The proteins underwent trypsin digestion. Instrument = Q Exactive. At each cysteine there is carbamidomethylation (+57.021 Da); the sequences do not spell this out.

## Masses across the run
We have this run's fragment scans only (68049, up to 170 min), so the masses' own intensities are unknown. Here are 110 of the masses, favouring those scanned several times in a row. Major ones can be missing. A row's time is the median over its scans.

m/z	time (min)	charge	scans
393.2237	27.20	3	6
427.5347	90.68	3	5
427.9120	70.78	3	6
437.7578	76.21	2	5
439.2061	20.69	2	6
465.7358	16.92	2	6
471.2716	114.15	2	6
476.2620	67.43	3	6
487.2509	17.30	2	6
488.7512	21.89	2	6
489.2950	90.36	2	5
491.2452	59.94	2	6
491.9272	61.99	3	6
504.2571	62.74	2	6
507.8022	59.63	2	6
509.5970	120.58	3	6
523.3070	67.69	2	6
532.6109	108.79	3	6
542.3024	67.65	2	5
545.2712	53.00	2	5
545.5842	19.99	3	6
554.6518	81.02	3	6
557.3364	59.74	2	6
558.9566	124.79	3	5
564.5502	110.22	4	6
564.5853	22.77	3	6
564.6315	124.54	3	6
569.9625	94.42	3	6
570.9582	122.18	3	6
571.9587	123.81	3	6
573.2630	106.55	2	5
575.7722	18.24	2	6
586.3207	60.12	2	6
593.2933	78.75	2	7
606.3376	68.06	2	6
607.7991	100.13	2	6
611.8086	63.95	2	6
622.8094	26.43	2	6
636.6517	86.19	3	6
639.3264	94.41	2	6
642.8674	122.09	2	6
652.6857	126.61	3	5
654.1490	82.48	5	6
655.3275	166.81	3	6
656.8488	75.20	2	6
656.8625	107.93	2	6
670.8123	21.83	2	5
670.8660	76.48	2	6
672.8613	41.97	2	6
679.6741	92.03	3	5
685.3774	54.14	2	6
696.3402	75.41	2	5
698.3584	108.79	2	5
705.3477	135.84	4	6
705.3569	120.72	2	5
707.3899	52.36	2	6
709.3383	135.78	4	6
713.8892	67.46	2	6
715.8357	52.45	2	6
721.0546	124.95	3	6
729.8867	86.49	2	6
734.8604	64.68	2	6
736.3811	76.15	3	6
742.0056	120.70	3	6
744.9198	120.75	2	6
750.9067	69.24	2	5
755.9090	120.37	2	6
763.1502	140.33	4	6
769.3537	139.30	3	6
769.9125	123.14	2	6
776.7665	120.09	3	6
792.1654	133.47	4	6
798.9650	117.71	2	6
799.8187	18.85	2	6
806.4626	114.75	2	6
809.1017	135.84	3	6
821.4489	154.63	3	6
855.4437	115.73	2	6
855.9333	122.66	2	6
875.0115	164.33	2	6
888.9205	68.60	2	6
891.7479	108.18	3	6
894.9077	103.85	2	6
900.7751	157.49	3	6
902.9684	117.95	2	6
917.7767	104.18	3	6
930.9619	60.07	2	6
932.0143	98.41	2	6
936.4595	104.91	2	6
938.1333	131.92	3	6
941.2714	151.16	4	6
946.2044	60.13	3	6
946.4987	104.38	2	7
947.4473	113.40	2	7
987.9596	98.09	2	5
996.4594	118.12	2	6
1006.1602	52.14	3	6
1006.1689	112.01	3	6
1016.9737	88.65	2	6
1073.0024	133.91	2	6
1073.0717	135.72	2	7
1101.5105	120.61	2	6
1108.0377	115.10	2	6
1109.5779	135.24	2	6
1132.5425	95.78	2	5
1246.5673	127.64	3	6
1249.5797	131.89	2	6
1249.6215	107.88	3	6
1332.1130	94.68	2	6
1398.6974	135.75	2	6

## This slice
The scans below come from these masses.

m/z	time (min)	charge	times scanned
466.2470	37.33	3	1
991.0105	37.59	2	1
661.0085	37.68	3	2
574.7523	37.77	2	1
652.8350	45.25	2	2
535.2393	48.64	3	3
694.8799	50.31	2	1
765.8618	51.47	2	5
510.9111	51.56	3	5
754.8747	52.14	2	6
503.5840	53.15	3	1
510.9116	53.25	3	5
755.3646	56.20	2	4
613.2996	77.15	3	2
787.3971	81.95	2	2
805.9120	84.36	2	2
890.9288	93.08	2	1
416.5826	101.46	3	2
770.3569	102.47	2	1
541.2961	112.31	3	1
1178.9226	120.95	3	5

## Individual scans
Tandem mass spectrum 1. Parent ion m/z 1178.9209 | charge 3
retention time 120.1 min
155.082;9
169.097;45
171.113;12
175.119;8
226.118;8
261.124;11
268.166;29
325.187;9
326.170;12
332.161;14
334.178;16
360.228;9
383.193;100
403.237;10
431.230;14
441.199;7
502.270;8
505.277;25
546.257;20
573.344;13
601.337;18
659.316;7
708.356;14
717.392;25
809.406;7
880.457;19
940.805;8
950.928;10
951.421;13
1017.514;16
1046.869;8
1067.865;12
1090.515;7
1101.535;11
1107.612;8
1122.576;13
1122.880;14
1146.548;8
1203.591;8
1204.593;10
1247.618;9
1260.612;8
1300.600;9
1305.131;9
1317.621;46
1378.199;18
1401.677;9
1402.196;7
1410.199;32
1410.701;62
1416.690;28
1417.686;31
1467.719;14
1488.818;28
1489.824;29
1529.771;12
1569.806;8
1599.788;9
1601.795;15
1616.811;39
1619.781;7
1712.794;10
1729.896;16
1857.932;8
Rank 1: no confident match

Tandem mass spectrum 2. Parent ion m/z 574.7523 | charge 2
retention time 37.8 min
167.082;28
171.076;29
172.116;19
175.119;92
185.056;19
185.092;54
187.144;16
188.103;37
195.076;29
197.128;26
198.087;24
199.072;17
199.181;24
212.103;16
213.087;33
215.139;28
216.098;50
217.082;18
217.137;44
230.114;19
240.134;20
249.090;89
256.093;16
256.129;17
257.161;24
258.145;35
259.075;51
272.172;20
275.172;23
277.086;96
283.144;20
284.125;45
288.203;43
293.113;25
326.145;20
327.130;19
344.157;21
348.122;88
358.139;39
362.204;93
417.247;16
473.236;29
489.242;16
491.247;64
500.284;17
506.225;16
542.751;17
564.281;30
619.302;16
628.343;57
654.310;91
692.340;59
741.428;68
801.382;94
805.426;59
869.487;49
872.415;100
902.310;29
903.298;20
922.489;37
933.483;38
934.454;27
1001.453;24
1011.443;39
Rank 1: M[Oxidation]EAFYESQK
ID confidence: near certain, 99%
Not ruled out: nothing close
Fragment matches:
  213.09 b2-CH4SO
  249.09 a2
  257.16 y2-H2O
  258.15 y2-NH3
  259.08 b2-H2O
  275.17 y2
  277.09 b2
  284.13 b3-CH4SO
  348.12 b3
  362.20 y3
  473.24 y4-H2O
  491.25 y4
  542.75 precursor-CH4SO(2+)
  654.31 y5
  801.38 y6
  872.42 y7
  1001.45 y8

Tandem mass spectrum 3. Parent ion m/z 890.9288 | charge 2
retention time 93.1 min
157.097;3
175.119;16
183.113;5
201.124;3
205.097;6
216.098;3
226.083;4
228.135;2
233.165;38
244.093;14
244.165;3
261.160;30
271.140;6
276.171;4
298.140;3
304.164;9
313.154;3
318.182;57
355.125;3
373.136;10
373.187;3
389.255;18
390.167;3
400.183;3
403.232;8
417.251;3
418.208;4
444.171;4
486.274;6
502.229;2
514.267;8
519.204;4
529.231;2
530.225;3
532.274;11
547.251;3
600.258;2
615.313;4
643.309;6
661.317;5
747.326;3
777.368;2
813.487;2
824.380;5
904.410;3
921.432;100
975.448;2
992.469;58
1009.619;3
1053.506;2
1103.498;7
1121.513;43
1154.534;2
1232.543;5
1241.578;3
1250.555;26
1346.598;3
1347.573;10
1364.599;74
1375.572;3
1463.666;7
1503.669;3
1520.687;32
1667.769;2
Rank 1: none found

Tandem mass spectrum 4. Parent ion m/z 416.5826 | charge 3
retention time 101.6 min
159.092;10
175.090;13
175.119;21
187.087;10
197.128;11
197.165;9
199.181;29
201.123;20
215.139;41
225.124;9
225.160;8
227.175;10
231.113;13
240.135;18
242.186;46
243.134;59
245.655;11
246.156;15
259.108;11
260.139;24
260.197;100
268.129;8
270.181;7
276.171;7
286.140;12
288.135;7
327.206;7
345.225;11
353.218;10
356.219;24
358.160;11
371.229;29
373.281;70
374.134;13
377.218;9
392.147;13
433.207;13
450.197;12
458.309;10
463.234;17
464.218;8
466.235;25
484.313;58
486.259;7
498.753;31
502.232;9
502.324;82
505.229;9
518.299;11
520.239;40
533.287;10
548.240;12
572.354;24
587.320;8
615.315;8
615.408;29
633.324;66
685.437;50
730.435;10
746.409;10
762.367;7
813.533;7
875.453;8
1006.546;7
Rank 1: IEKFDKNILK
ID confidence: near certain, 99%
Not ruled out: nothing close
Fragment matches:
  215.14 a2
  225.12 b2-H2O
  242.19 y2-H2O
  243.13 b2
  260.20 y2
  353.22 b3-H2O
  371.23 b3
  373.28 y3
  486.26 b8-NH3(2+)
  518.30 b4
  520.24 int EKFD
  615.32 b5-H2O
  633.32 b5

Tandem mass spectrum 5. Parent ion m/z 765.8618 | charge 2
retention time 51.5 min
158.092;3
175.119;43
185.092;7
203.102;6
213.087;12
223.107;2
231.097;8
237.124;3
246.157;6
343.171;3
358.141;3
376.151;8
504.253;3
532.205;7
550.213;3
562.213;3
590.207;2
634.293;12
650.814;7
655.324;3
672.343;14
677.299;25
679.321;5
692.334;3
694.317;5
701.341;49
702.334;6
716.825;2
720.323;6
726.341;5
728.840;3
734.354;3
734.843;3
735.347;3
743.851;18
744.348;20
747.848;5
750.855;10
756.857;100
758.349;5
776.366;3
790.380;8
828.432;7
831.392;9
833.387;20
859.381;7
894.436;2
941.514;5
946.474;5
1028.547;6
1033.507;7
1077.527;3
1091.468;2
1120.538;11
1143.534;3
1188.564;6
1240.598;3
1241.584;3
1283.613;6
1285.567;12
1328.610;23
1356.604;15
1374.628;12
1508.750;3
Rank 1: no peptide assigned

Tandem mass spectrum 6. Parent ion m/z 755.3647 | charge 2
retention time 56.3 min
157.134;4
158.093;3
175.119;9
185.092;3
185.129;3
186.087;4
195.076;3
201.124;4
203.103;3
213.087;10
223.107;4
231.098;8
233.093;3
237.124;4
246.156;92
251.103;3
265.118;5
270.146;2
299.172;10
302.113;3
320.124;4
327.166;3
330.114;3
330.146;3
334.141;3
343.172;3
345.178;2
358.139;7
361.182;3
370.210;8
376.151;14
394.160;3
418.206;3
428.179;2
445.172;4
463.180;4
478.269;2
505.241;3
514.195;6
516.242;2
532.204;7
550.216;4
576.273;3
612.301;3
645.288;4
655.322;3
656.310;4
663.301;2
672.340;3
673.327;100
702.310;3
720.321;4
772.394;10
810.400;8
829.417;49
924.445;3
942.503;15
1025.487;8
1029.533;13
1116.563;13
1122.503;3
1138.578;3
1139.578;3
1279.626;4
Rank 1: ETYSSLGVPASGN[Deamidated]AR
ID confidence: near certain, 99%
Not ruled out: nothing close
Fragment matches:
  158.09 y1-NH3
  175.12 y1
  201.12 int SL
  203.10 a2
  213.09 b2-H2O
  223.11 int YS-CO
  231.10 b2
  233.09 int YS-H2O
  237.12 int TY-CO
  246.16 y2
  251.10 int YS
  265.12 int TY
  343.17 y3-H2O
  345.18 int SSLG
  361.18 y3
  376.15 b3-H2O
  394.16 b3
  418.21 y4
  428.18 int PASGN[Deamidated]
  463.18 b4-H2O
  505.24 y5
  550.22 b5-H2O
  576.27 y6
  655.32 y7-H2O
  663.30 b6-H2O
  673.33 y7
  720.32 b7-H2O
  772.39 y8
  829.42 y9
  942.50 y10
  1029.53 y11
  1116.56 y12
  1279.63 y13

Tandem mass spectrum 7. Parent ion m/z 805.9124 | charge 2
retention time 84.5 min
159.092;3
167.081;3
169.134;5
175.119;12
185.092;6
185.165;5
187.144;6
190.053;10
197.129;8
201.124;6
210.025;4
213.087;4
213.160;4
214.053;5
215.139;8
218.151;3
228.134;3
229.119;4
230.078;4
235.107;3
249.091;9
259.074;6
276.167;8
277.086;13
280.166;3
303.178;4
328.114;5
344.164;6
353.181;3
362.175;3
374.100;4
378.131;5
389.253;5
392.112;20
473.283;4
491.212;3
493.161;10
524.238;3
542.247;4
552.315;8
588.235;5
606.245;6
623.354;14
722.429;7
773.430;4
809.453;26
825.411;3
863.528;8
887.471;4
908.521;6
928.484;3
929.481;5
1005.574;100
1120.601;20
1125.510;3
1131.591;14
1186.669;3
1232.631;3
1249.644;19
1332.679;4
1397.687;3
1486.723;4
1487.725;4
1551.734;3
Rank 1: LTM[Oxidation]EDPVSVAYITR
ID confidence: near certain, 99%
Not ruled out: nothing close
Fragment matches:
  175.12 y1
  185.09 int DP-CO
  187.14 a2
  197.13 b2-H2O
  213.09 int DP
  215.14 b2
  235.11 int AY
  249.09 int TM[Oxidation]
  259.07 int M[Oxidation]E-H2O
  276.17 y2
  277.09 int M[Oxidation]E
  344.16 b3-H2O
  362.18 b3
  374.10 int M[Oxidation]ED-H2O
  378.13 int TM[Oxidation]E
  389.25 y3
  392.11 int M[Oxidation]ED
  493.16 int TM[Oxidation]ED
  542.25 b5-CH4SO
  552.32 y4
  588.24 b5-H2O
  606.25 b5
  623.35 y5
  809.45 y7
  908.52 y8
  1005.57 y9
  1120.60 y10
  1249.64 y11
  1332.68 y12-CH4SO

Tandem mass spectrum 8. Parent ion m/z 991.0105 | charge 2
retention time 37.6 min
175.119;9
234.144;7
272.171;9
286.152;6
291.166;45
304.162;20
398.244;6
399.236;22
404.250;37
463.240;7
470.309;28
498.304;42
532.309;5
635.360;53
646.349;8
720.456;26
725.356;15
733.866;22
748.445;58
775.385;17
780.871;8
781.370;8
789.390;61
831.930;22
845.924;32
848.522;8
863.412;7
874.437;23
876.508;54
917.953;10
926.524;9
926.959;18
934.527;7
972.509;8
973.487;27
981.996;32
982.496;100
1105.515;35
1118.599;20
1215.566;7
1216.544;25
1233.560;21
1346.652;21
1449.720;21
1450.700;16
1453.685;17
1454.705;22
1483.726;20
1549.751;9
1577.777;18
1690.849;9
Rank 1: REILHVQGGQCGNQIGSK
ID confidence: near certain, 99%
Not ruled out: nothing close
Fragment matches:
  234.14 y2
  286.15 b2
  291.17 y3
  399.24 b3
  404.25 y4
  532.31 y5
  646.35 y6
  720.46 a6
  725.36 b13(2+)
  748.45 b6
  780.87 b14-NH3(2+)
  781.37 b14-NH3(2+) M+1
  789.39 b14(2+)
  845.92 b15(2+)
  863.41 y8
  874.44 b16(2+)
  876.51 b7
  917.95 b17(2+)
  982.00 precursor-H2O(2+)
  982.50 precursor-NH3(2+)
  1105.52 y11
  1118.60 b10
  1215.57 y12-H2O
  1216.54 y12-NH3
  1233.56 y12
  1449.72 b13
  1577.78 b14
  1690.85 b15

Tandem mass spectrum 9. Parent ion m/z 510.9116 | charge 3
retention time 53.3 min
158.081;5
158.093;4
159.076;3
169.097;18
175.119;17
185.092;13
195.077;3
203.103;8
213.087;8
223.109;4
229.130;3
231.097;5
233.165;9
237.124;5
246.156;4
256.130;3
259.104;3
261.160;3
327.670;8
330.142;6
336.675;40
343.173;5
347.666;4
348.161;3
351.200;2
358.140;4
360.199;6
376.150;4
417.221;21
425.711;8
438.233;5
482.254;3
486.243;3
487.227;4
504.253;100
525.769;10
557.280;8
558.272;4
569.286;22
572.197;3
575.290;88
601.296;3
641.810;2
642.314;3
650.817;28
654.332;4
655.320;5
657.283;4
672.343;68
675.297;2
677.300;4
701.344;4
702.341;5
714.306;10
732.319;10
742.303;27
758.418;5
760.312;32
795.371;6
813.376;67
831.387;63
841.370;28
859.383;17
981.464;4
Rank 1: unidentified

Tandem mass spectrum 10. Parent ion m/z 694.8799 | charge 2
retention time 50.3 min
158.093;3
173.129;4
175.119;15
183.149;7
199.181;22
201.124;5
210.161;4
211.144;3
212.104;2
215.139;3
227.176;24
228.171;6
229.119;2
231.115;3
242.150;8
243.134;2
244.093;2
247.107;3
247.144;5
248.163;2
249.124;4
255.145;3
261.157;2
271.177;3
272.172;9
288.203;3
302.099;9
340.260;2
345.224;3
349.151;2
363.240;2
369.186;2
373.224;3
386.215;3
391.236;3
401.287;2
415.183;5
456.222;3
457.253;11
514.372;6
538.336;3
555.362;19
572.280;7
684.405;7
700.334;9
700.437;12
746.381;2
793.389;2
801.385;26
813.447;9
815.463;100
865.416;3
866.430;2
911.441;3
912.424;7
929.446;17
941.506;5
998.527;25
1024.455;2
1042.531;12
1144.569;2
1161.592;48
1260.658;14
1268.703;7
Rank 1: KVYGQEEPLGLR
ID confidence: near certain, 99%
Not ruled out: nothing close
Fragment matches:
  158.09 y1-NH3
  175.12 y1
  210.16 b2-H2O
  211.14 b2-NH3
  228.17 b2
  271.18 y2-NH3
  288.20 y2
  345.22 y3
  349.15 int YGQ
  363.24 a3
  373.22 b3-H2O
  391.24 b3
  538.34 y5-NH3
  555.36 y5
  684.41 y6
  813.45 y7
  941.51 y8
  998.53 y9
  1144.57 y10-NH3
  1161.59 y10
  1260.66 y11

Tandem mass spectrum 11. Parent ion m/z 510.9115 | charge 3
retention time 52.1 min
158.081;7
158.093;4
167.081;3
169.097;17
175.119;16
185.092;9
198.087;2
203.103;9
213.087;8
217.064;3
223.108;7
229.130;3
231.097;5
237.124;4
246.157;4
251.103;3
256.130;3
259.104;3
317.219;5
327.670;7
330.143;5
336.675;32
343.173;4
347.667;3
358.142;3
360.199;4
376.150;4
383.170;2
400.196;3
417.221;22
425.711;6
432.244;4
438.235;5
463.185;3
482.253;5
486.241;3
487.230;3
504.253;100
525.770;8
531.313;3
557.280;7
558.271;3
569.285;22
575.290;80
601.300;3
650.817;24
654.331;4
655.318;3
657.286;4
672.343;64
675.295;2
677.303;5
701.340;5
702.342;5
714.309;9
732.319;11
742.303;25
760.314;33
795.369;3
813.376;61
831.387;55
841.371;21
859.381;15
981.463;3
Rank 1: unidentified

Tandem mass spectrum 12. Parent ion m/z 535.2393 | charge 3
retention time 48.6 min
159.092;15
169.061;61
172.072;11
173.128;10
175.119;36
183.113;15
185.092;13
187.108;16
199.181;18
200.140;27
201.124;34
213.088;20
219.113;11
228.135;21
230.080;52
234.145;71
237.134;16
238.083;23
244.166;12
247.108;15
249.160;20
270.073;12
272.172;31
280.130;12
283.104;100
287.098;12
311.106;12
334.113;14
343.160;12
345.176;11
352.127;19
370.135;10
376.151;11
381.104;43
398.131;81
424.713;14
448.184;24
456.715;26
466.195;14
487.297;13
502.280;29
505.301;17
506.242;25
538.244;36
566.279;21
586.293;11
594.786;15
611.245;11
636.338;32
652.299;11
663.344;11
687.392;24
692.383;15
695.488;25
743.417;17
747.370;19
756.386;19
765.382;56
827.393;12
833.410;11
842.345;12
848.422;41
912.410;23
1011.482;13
Rank 1: EGNDLYM[Oxidation]EMK[Methyl]ESK
ID confidence: likely, 80%
Not ruled out: EGNDLYM[Oxidation]EMKE[Methyl]SK [long shot, 10%]
The peaks do not settle the modification site.
Fragment matches (best match):
  169.06 b2-H2O
  234.15 y2
  283.10 b3-H2O
  287.10 int GND
  343.16 int NDL
  345.18 y3-H2O
  398.13 b4-H2O
  424.71 y7-CH4SO(2+)
  456.72 y7(2+)
  505.30 y4
  506.24 y8-CH4SO(2+)
  538.24 y8(2+)
  594.79 y9(2+)
  636.34 y5
  652.30 y10(2+)
  747.37 y6-H2O
  765.38 y6
  848.42 y7-CH4SO
  912.41 y7
  1011.48 y8-CH4SO

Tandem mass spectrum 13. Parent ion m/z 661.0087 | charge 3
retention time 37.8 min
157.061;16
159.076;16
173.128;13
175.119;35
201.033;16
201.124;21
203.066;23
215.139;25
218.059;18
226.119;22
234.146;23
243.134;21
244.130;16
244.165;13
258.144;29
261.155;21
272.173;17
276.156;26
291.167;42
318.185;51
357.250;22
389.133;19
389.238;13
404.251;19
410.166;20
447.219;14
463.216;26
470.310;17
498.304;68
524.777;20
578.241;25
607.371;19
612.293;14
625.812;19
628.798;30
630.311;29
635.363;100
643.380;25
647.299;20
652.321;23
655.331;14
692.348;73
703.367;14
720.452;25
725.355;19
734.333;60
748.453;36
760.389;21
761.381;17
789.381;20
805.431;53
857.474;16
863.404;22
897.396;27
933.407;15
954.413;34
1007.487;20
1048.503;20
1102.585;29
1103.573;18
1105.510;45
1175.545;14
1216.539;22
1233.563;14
The same neutral mass as scan 8, in a different charge state and at about the same time. The peaks in common include that scan's b13(2+), b14(2+), y2, y3, y4, y8, y11 and y12.
Rank 1: REILHVQGGQCGNQIGSK
ID confidence: near certain, 99%
Not ruled out: nothing close
Fragment matches:
  234.15 y2
  258.14 y5-NH3(2+)
  291.17 y3
  404.25 y4
  655.33 precursor-NH3(3+)
  703.37 y7
  720.45 a6
  725.36 b13(2+)
  748.45 b6
  789.38 b14(2+)
  863.40 y8
  1105.51 y11
  1216.54 y12-NH3
  1233.56 y12

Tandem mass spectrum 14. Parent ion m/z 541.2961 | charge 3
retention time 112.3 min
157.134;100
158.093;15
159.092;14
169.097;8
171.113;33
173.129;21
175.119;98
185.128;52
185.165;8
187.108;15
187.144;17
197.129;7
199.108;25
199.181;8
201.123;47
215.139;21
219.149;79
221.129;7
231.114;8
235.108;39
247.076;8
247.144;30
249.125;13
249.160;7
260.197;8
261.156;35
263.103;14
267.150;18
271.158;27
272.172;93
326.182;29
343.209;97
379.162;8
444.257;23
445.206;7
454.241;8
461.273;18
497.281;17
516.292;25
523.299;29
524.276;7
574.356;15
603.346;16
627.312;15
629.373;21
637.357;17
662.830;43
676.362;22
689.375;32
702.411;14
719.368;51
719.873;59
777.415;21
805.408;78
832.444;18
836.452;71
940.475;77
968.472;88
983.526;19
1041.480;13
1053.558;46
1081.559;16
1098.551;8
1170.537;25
Rank 1: ALIAAVDEYIPTPAR plus a sodium ion in place of a proton (+21.982 Da), site not determined
ID confidence: very likely, 90%
Not ruled out: nothing close
Fragment matches:
  157.13 a2
  158.09 y1-NH3
  169.10 int PA
  171.11 int AV
  175.12 y1
  185.13 b2
  199.11 int PT
  271.16 y5(2+)
  326.18 y3-NH3
  343.21 y3
  444.26 y4
  523.30 y5-H2O
  627.31 y11(2+)
  662.83 y12(2+)
  719.37 y13(2+)
  719.87 y13(2+) M+1
  777.42 a8
  805.41 b8
  940.48 a9
  968.47 b9
  1053.56 a10
  1081.56 b10

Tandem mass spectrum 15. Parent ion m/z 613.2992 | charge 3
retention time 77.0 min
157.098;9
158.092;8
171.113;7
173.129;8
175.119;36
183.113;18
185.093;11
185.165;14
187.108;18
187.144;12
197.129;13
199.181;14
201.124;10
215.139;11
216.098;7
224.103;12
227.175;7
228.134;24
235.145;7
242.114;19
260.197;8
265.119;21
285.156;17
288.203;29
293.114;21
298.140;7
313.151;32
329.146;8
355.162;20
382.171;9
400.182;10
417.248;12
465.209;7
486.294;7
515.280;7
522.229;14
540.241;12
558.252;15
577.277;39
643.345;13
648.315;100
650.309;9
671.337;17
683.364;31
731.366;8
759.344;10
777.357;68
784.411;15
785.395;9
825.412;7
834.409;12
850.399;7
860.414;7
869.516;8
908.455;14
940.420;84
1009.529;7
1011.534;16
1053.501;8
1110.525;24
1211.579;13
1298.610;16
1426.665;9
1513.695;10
Rank 1: GAVPSGASTGIYEACELR
ID confidence: near certain, 99%
Not ruled out: nothing close
Fragment matches:
  157.10 int PS-CO
  158.09 y1-NH3
  171.11 int AV
  175.12 y1
  185.09 int PS
  197.13 int VP
  216.10 int SGA
  224.10 int PSG-H2O
  228.13 b3
  242.11 int PSG
  265.12 int YE-CO
  288.20 y2
  293.11 int YE
  313.15 int PSGA
  400.18 int PSGAS
  417.25 y3
  577.28 y4
  648.32 y5
  759.34 y6-H2O
  777.36 y6
  940.42 y7
  1053.50 y8
  1110.53 y9
  1211.58 y10
  1298.61 y11
  1426.67 y13
  1513.70 y14

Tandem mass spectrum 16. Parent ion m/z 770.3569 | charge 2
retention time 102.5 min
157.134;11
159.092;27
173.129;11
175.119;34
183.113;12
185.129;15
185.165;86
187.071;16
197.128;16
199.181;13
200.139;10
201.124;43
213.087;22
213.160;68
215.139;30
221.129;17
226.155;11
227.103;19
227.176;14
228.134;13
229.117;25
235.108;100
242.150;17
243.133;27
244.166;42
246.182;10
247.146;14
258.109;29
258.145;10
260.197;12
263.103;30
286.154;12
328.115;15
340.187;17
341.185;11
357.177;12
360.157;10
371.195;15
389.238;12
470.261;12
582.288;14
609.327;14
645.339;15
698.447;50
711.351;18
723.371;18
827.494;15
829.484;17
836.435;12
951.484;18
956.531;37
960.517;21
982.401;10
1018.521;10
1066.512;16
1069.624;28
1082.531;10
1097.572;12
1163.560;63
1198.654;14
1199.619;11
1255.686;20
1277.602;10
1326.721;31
Rank 1: none found

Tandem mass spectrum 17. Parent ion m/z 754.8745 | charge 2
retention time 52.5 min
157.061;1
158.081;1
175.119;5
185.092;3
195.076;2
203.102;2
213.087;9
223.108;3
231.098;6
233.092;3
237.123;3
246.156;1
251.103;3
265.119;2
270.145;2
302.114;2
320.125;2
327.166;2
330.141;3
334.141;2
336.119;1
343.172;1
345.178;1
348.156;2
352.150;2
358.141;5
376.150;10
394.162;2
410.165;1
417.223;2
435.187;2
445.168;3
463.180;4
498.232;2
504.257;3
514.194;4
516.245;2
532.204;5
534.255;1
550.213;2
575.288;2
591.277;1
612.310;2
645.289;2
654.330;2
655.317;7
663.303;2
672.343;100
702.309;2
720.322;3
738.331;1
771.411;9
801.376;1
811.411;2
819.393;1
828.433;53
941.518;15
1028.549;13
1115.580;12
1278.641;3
Relative to scan 6, this peptide measures about 0.98 Da lighter. Shared peaks include that scan's b2, b3, y1 and y2. Shifted by that mass: scan 6's y4 to 417.22, y5 to 504.26, y6 to 575.29, y7 to 672.34, y8 to 771.41.
Rank 1: ETYSSLGVPASGNAR
ID confidence: near certain, 99%
Not ruled out: nothing close
Fragment matches:
  175.12 y1
  203.10 a2
  213.09 b2-H2O
  223.11 int YS-CO
  231.10 b2
  233.09 int YS-H2O
  237.12 int TY-CO
  246.16 y2
  251.10 int YS
  265.12 int TY
  330.14 int ASGN
  334.14 int TYS-H2O
  343.17 y3-NH3
  345.18 int SSLG
  352.15 int TYS
  376.15 b3-H2O
  394.16 b3
  417.22 y4
  463.18 b4-H2O
  498.23 int PASGNA
  504.26 y5
  550.21 b5-H2O
  575.29 y6
  654.33 y7-H2O
  655.32 y7-NH3
  663.30 b6-H2O
  672.34 y7
  720.32 b7-H2O
  738.33 b7
  771.41 y8
  811.41 y9-NH3
  819.39 b8-H2O
  828.43 y9
  941.52 y10
  1028.55 y11
  1115.58 y12
  1278.64 y13

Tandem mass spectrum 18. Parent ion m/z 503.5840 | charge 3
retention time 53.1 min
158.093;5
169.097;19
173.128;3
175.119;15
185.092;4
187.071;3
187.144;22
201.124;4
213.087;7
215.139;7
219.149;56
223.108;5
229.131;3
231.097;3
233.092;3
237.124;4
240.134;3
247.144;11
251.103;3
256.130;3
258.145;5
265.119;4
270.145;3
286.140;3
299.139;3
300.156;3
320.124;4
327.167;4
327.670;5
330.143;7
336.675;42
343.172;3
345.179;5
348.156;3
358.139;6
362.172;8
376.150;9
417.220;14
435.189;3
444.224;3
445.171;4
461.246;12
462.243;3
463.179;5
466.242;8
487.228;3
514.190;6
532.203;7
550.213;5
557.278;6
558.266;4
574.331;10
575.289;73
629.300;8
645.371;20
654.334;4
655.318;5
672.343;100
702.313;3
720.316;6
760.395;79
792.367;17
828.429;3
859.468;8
Same neutral mass as scan 17, in a different charge state. The peaks in common include that scan's b2, y1, y4, y6, y7 and y9.
Rank 1: ETYSSLGVPASGNAR
ID confidence: very likely, 90%
Not ruled out: nothing close
Fragment matches:
  158.09 y1-NH3
  169.10 int PA
  173.13 int SL-CO
  175.12 y1
  201.12 int SL
  213.09 b2-H2O
  223.11 int YS-CO
  229.13 y2-NH3
  231.10 b2
  233.09 int YS-H2O
  237.12 int TY-CO
  240.13 int SLG-H2O
  251.10 int YS
  256.13 int PAS
  258.15 int SLG
  265.12 int TY
  327.67 y7-H2O(2+)
  330.14 int ASGN
  336.68 y7(2+)
  343.17 y3-NH3
  345.18 int SSLG
  376.15 b3-H2O
  417.22 y4
  463.18 b4-H2O
  487.23 y5-NH3
  550.21 b5-H2O
  557.28 y6-H2O
  558.27 y6-NH3
  575.29 y6
  654.33 y7-H2O
  655.32 y7-NH3
  672.34 y7
  720.32 b7-H2O
  828.43 y9

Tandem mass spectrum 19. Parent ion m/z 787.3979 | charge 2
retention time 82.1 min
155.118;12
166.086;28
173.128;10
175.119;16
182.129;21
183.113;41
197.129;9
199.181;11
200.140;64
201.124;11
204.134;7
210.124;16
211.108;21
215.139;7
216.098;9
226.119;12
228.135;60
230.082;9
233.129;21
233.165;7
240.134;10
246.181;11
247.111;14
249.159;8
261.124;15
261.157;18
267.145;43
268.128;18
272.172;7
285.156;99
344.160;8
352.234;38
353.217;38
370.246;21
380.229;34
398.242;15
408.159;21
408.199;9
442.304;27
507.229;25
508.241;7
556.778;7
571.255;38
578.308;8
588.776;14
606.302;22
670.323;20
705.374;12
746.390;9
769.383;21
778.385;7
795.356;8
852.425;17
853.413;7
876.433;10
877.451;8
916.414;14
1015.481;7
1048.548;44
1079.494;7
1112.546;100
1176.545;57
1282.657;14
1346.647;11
Rank 1: QVGIPYM[Oxidation]VVYM[Oxidation]NK
ID confidence: near certain, 99%
Not ruled out: nothing close
Fragment matches:
  200.14 a2
  210.12 b2-H2O
  211.11 b2-NH3
  228.14 b2
  233.13 int PY-CO
  247.11 int M[Oxidation]V
  261.12 int PY
  261.16 y2
  267.15 b3-H2O
  268.13 b3-NH3
  285.16 b3
  370.25 a4
  380.23 b4-H2O
  398.24 b4
  408.16 int PYM[Oxidation]
  507.23 int PYM[Oxidation]V
  556.78 y9-CH4SO(2+)
  571.26 y4
  588.78 y9(2+)
  670.32 y5
  778.39 precursor-H2O(2+)
  852.43 y7-CH4SO
  1079.49 y8
  1112.55 y9-CH4SO
  1176.55 y9
  1282.66 y11-CH4SO
  1346.65 y11

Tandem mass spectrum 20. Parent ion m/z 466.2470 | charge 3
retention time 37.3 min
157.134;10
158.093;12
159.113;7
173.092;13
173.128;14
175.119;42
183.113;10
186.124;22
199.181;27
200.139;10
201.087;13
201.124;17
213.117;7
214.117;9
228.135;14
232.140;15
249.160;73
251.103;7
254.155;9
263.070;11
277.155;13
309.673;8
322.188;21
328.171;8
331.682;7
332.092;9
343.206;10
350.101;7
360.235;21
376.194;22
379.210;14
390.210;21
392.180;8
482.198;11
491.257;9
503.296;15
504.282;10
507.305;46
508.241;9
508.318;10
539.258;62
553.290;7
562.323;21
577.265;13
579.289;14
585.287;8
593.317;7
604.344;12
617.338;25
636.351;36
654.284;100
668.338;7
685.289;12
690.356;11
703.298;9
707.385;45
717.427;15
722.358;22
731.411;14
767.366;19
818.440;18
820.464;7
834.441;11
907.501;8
Rank 1: VKDM[Oxidation]SLAEFGRK
ID confidence: near certain, 99%
Not ruled out: nothing close
Fragment matches:
  254.16 y4(2+)
  309.67 y5-H2O(2+)
  332.09 int DM[Oxidation]S-H2O
  343.21 y3-NH3
  350.10 int DM[Oxidation]S
  360.24 y3
  507.31 y4
  539.26 b10-NH3(2+)
  553.29 y10-CH4SO(2+)
  577.27 b5
  585.29 y10(2+)
  636.35 y5
  690.36 b6
  707.39 y6
  820.46 y7
  907.50 y8

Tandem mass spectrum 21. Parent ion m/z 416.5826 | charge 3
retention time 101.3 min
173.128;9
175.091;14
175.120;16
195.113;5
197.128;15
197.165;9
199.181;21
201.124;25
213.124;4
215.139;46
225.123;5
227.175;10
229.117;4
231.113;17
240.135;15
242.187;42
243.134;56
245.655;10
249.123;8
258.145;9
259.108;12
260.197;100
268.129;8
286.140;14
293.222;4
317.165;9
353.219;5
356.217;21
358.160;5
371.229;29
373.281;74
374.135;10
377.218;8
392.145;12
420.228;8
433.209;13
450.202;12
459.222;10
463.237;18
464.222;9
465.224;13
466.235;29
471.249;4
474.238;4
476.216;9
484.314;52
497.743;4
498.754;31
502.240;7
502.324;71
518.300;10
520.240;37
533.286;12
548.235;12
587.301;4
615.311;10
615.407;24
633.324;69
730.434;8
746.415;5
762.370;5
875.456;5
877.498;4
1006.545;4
Same precursor as scan 4 and at about the same time. Shared peaks include scan 4's b2, b3, b4, b5, y2 and y3.
Rank 1: IEKFDKNILK
ID confidence: very likely, 95%
Not ruled out: nothing close
Fragment matches:
  215.14 a2
  225.12 b2-H2O
  242.19 y2-H2O
  243.13 b2
  260.20 y2
  317.17 b5(2+)
  353.22 b3-H2O
  371.23 b3
  373.28 y3
  518.30 b4
  520.24 int EKFD
  615.31 b5-H2O
  633.32 b5
  875.46 b7

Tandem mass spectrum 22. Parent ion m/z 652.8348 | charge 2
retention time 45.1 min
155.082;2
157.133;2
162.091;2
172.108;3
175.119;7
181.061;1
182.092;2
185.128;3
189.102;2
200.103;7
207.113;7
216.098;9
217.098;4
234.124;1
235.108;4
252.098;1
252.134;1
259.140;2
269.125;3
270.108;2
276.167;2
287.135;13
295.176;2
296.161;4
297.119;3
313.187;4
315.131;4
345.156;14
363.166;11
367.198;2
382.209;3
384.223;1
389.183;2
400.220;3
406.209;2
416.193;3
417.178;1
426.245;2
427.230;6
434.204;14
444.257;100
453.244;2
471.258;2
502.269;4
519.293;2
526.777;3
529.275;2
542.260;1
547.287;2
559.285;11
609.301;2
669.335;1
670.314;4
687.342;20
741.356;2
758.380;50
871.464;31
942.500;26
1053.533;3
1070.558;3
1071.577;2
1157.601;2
Rank 1: FSQALAQDPATR
ID confidence: near certain, 99%
Not ruled out: nothing close
Fragment matches:
  157.13 int AL-CO
  172.11 int QA-CO
  175.12 y1
  185.13 int AL
  200.10 int QA
  207.11 a2
  216.10 int SQ
  217.10 b2-H2O
  235.11 b2
  259.14 y2-NH3
  269.13 int SQA-H2O
  276.17 y2
  287.14 int SQA
  313.19 int QAL
  315.13 int AQD
  345.16 b3-H2O
  363.17 b3
  384.22 int QALA
  400.22 int SQAL
  406.21 a4
  416.19 b4-H2O
  417.18 b4-NH3
  426.25 y4-H2O
  427.23 y4-NH3
  434.20 b4
  444.26 y4
  519.29 a5
  526.78 y10-H2O(2+)
  529.28 b5-H2O
  542.26 y5-NH3
  547.29 b5
  559.29 y5
  669.34 y6-H2O
  670.31 y6-NH3
  687.34 y6
  741.36 y7-NH3
  758.38 y7
  871.46 y8
  942.50 y9
  1053.53 y10-NH3
  1070.56 y10
  1157.60 y11

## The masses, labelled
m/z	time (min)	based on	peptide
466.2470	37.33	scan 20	VKDM[Oxidation]SLAEFGRK
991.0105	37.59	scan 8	REILHVQGGQCGNQIGSK
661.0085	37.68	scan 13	REILHVQGGQCGNQIGSK
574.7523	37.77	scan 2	M[Oxidation]EAFYESQK
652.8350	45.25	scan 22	FSQALAQDPATR
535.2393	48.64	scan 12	EGNDLYM[Oxidation]EMK[Methyl]ESK (site uncertain)
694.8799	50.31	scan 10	KVYGQEEPLGLR
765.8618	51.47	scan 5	no label
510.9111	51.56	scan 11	no label
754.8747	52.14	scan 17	ETYSSLGVPASGNAR
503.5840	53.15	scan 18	ETYSSLGVPASGNAR
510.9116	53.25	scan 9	no label
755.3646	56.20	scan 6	ETYSSLGVPASGN[Deamidated]AR
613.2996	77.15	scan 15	GAVPSGASTGIYEACELR
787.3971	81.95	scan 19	QVGIPYM[Oxidation]VVYM[Oxidation]NK
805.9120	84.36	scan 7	LTM[Oxidation]EDPVSVAYITR
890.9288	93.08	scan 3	no label
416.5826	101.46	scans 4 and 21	IEKFDKNILK
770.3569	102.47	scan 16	no label
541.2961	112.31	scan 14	ALIAAVDEYIPTPAR + a sodium ion in place of a proton (+21.982 Da) (site open)
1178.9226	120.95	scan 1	no label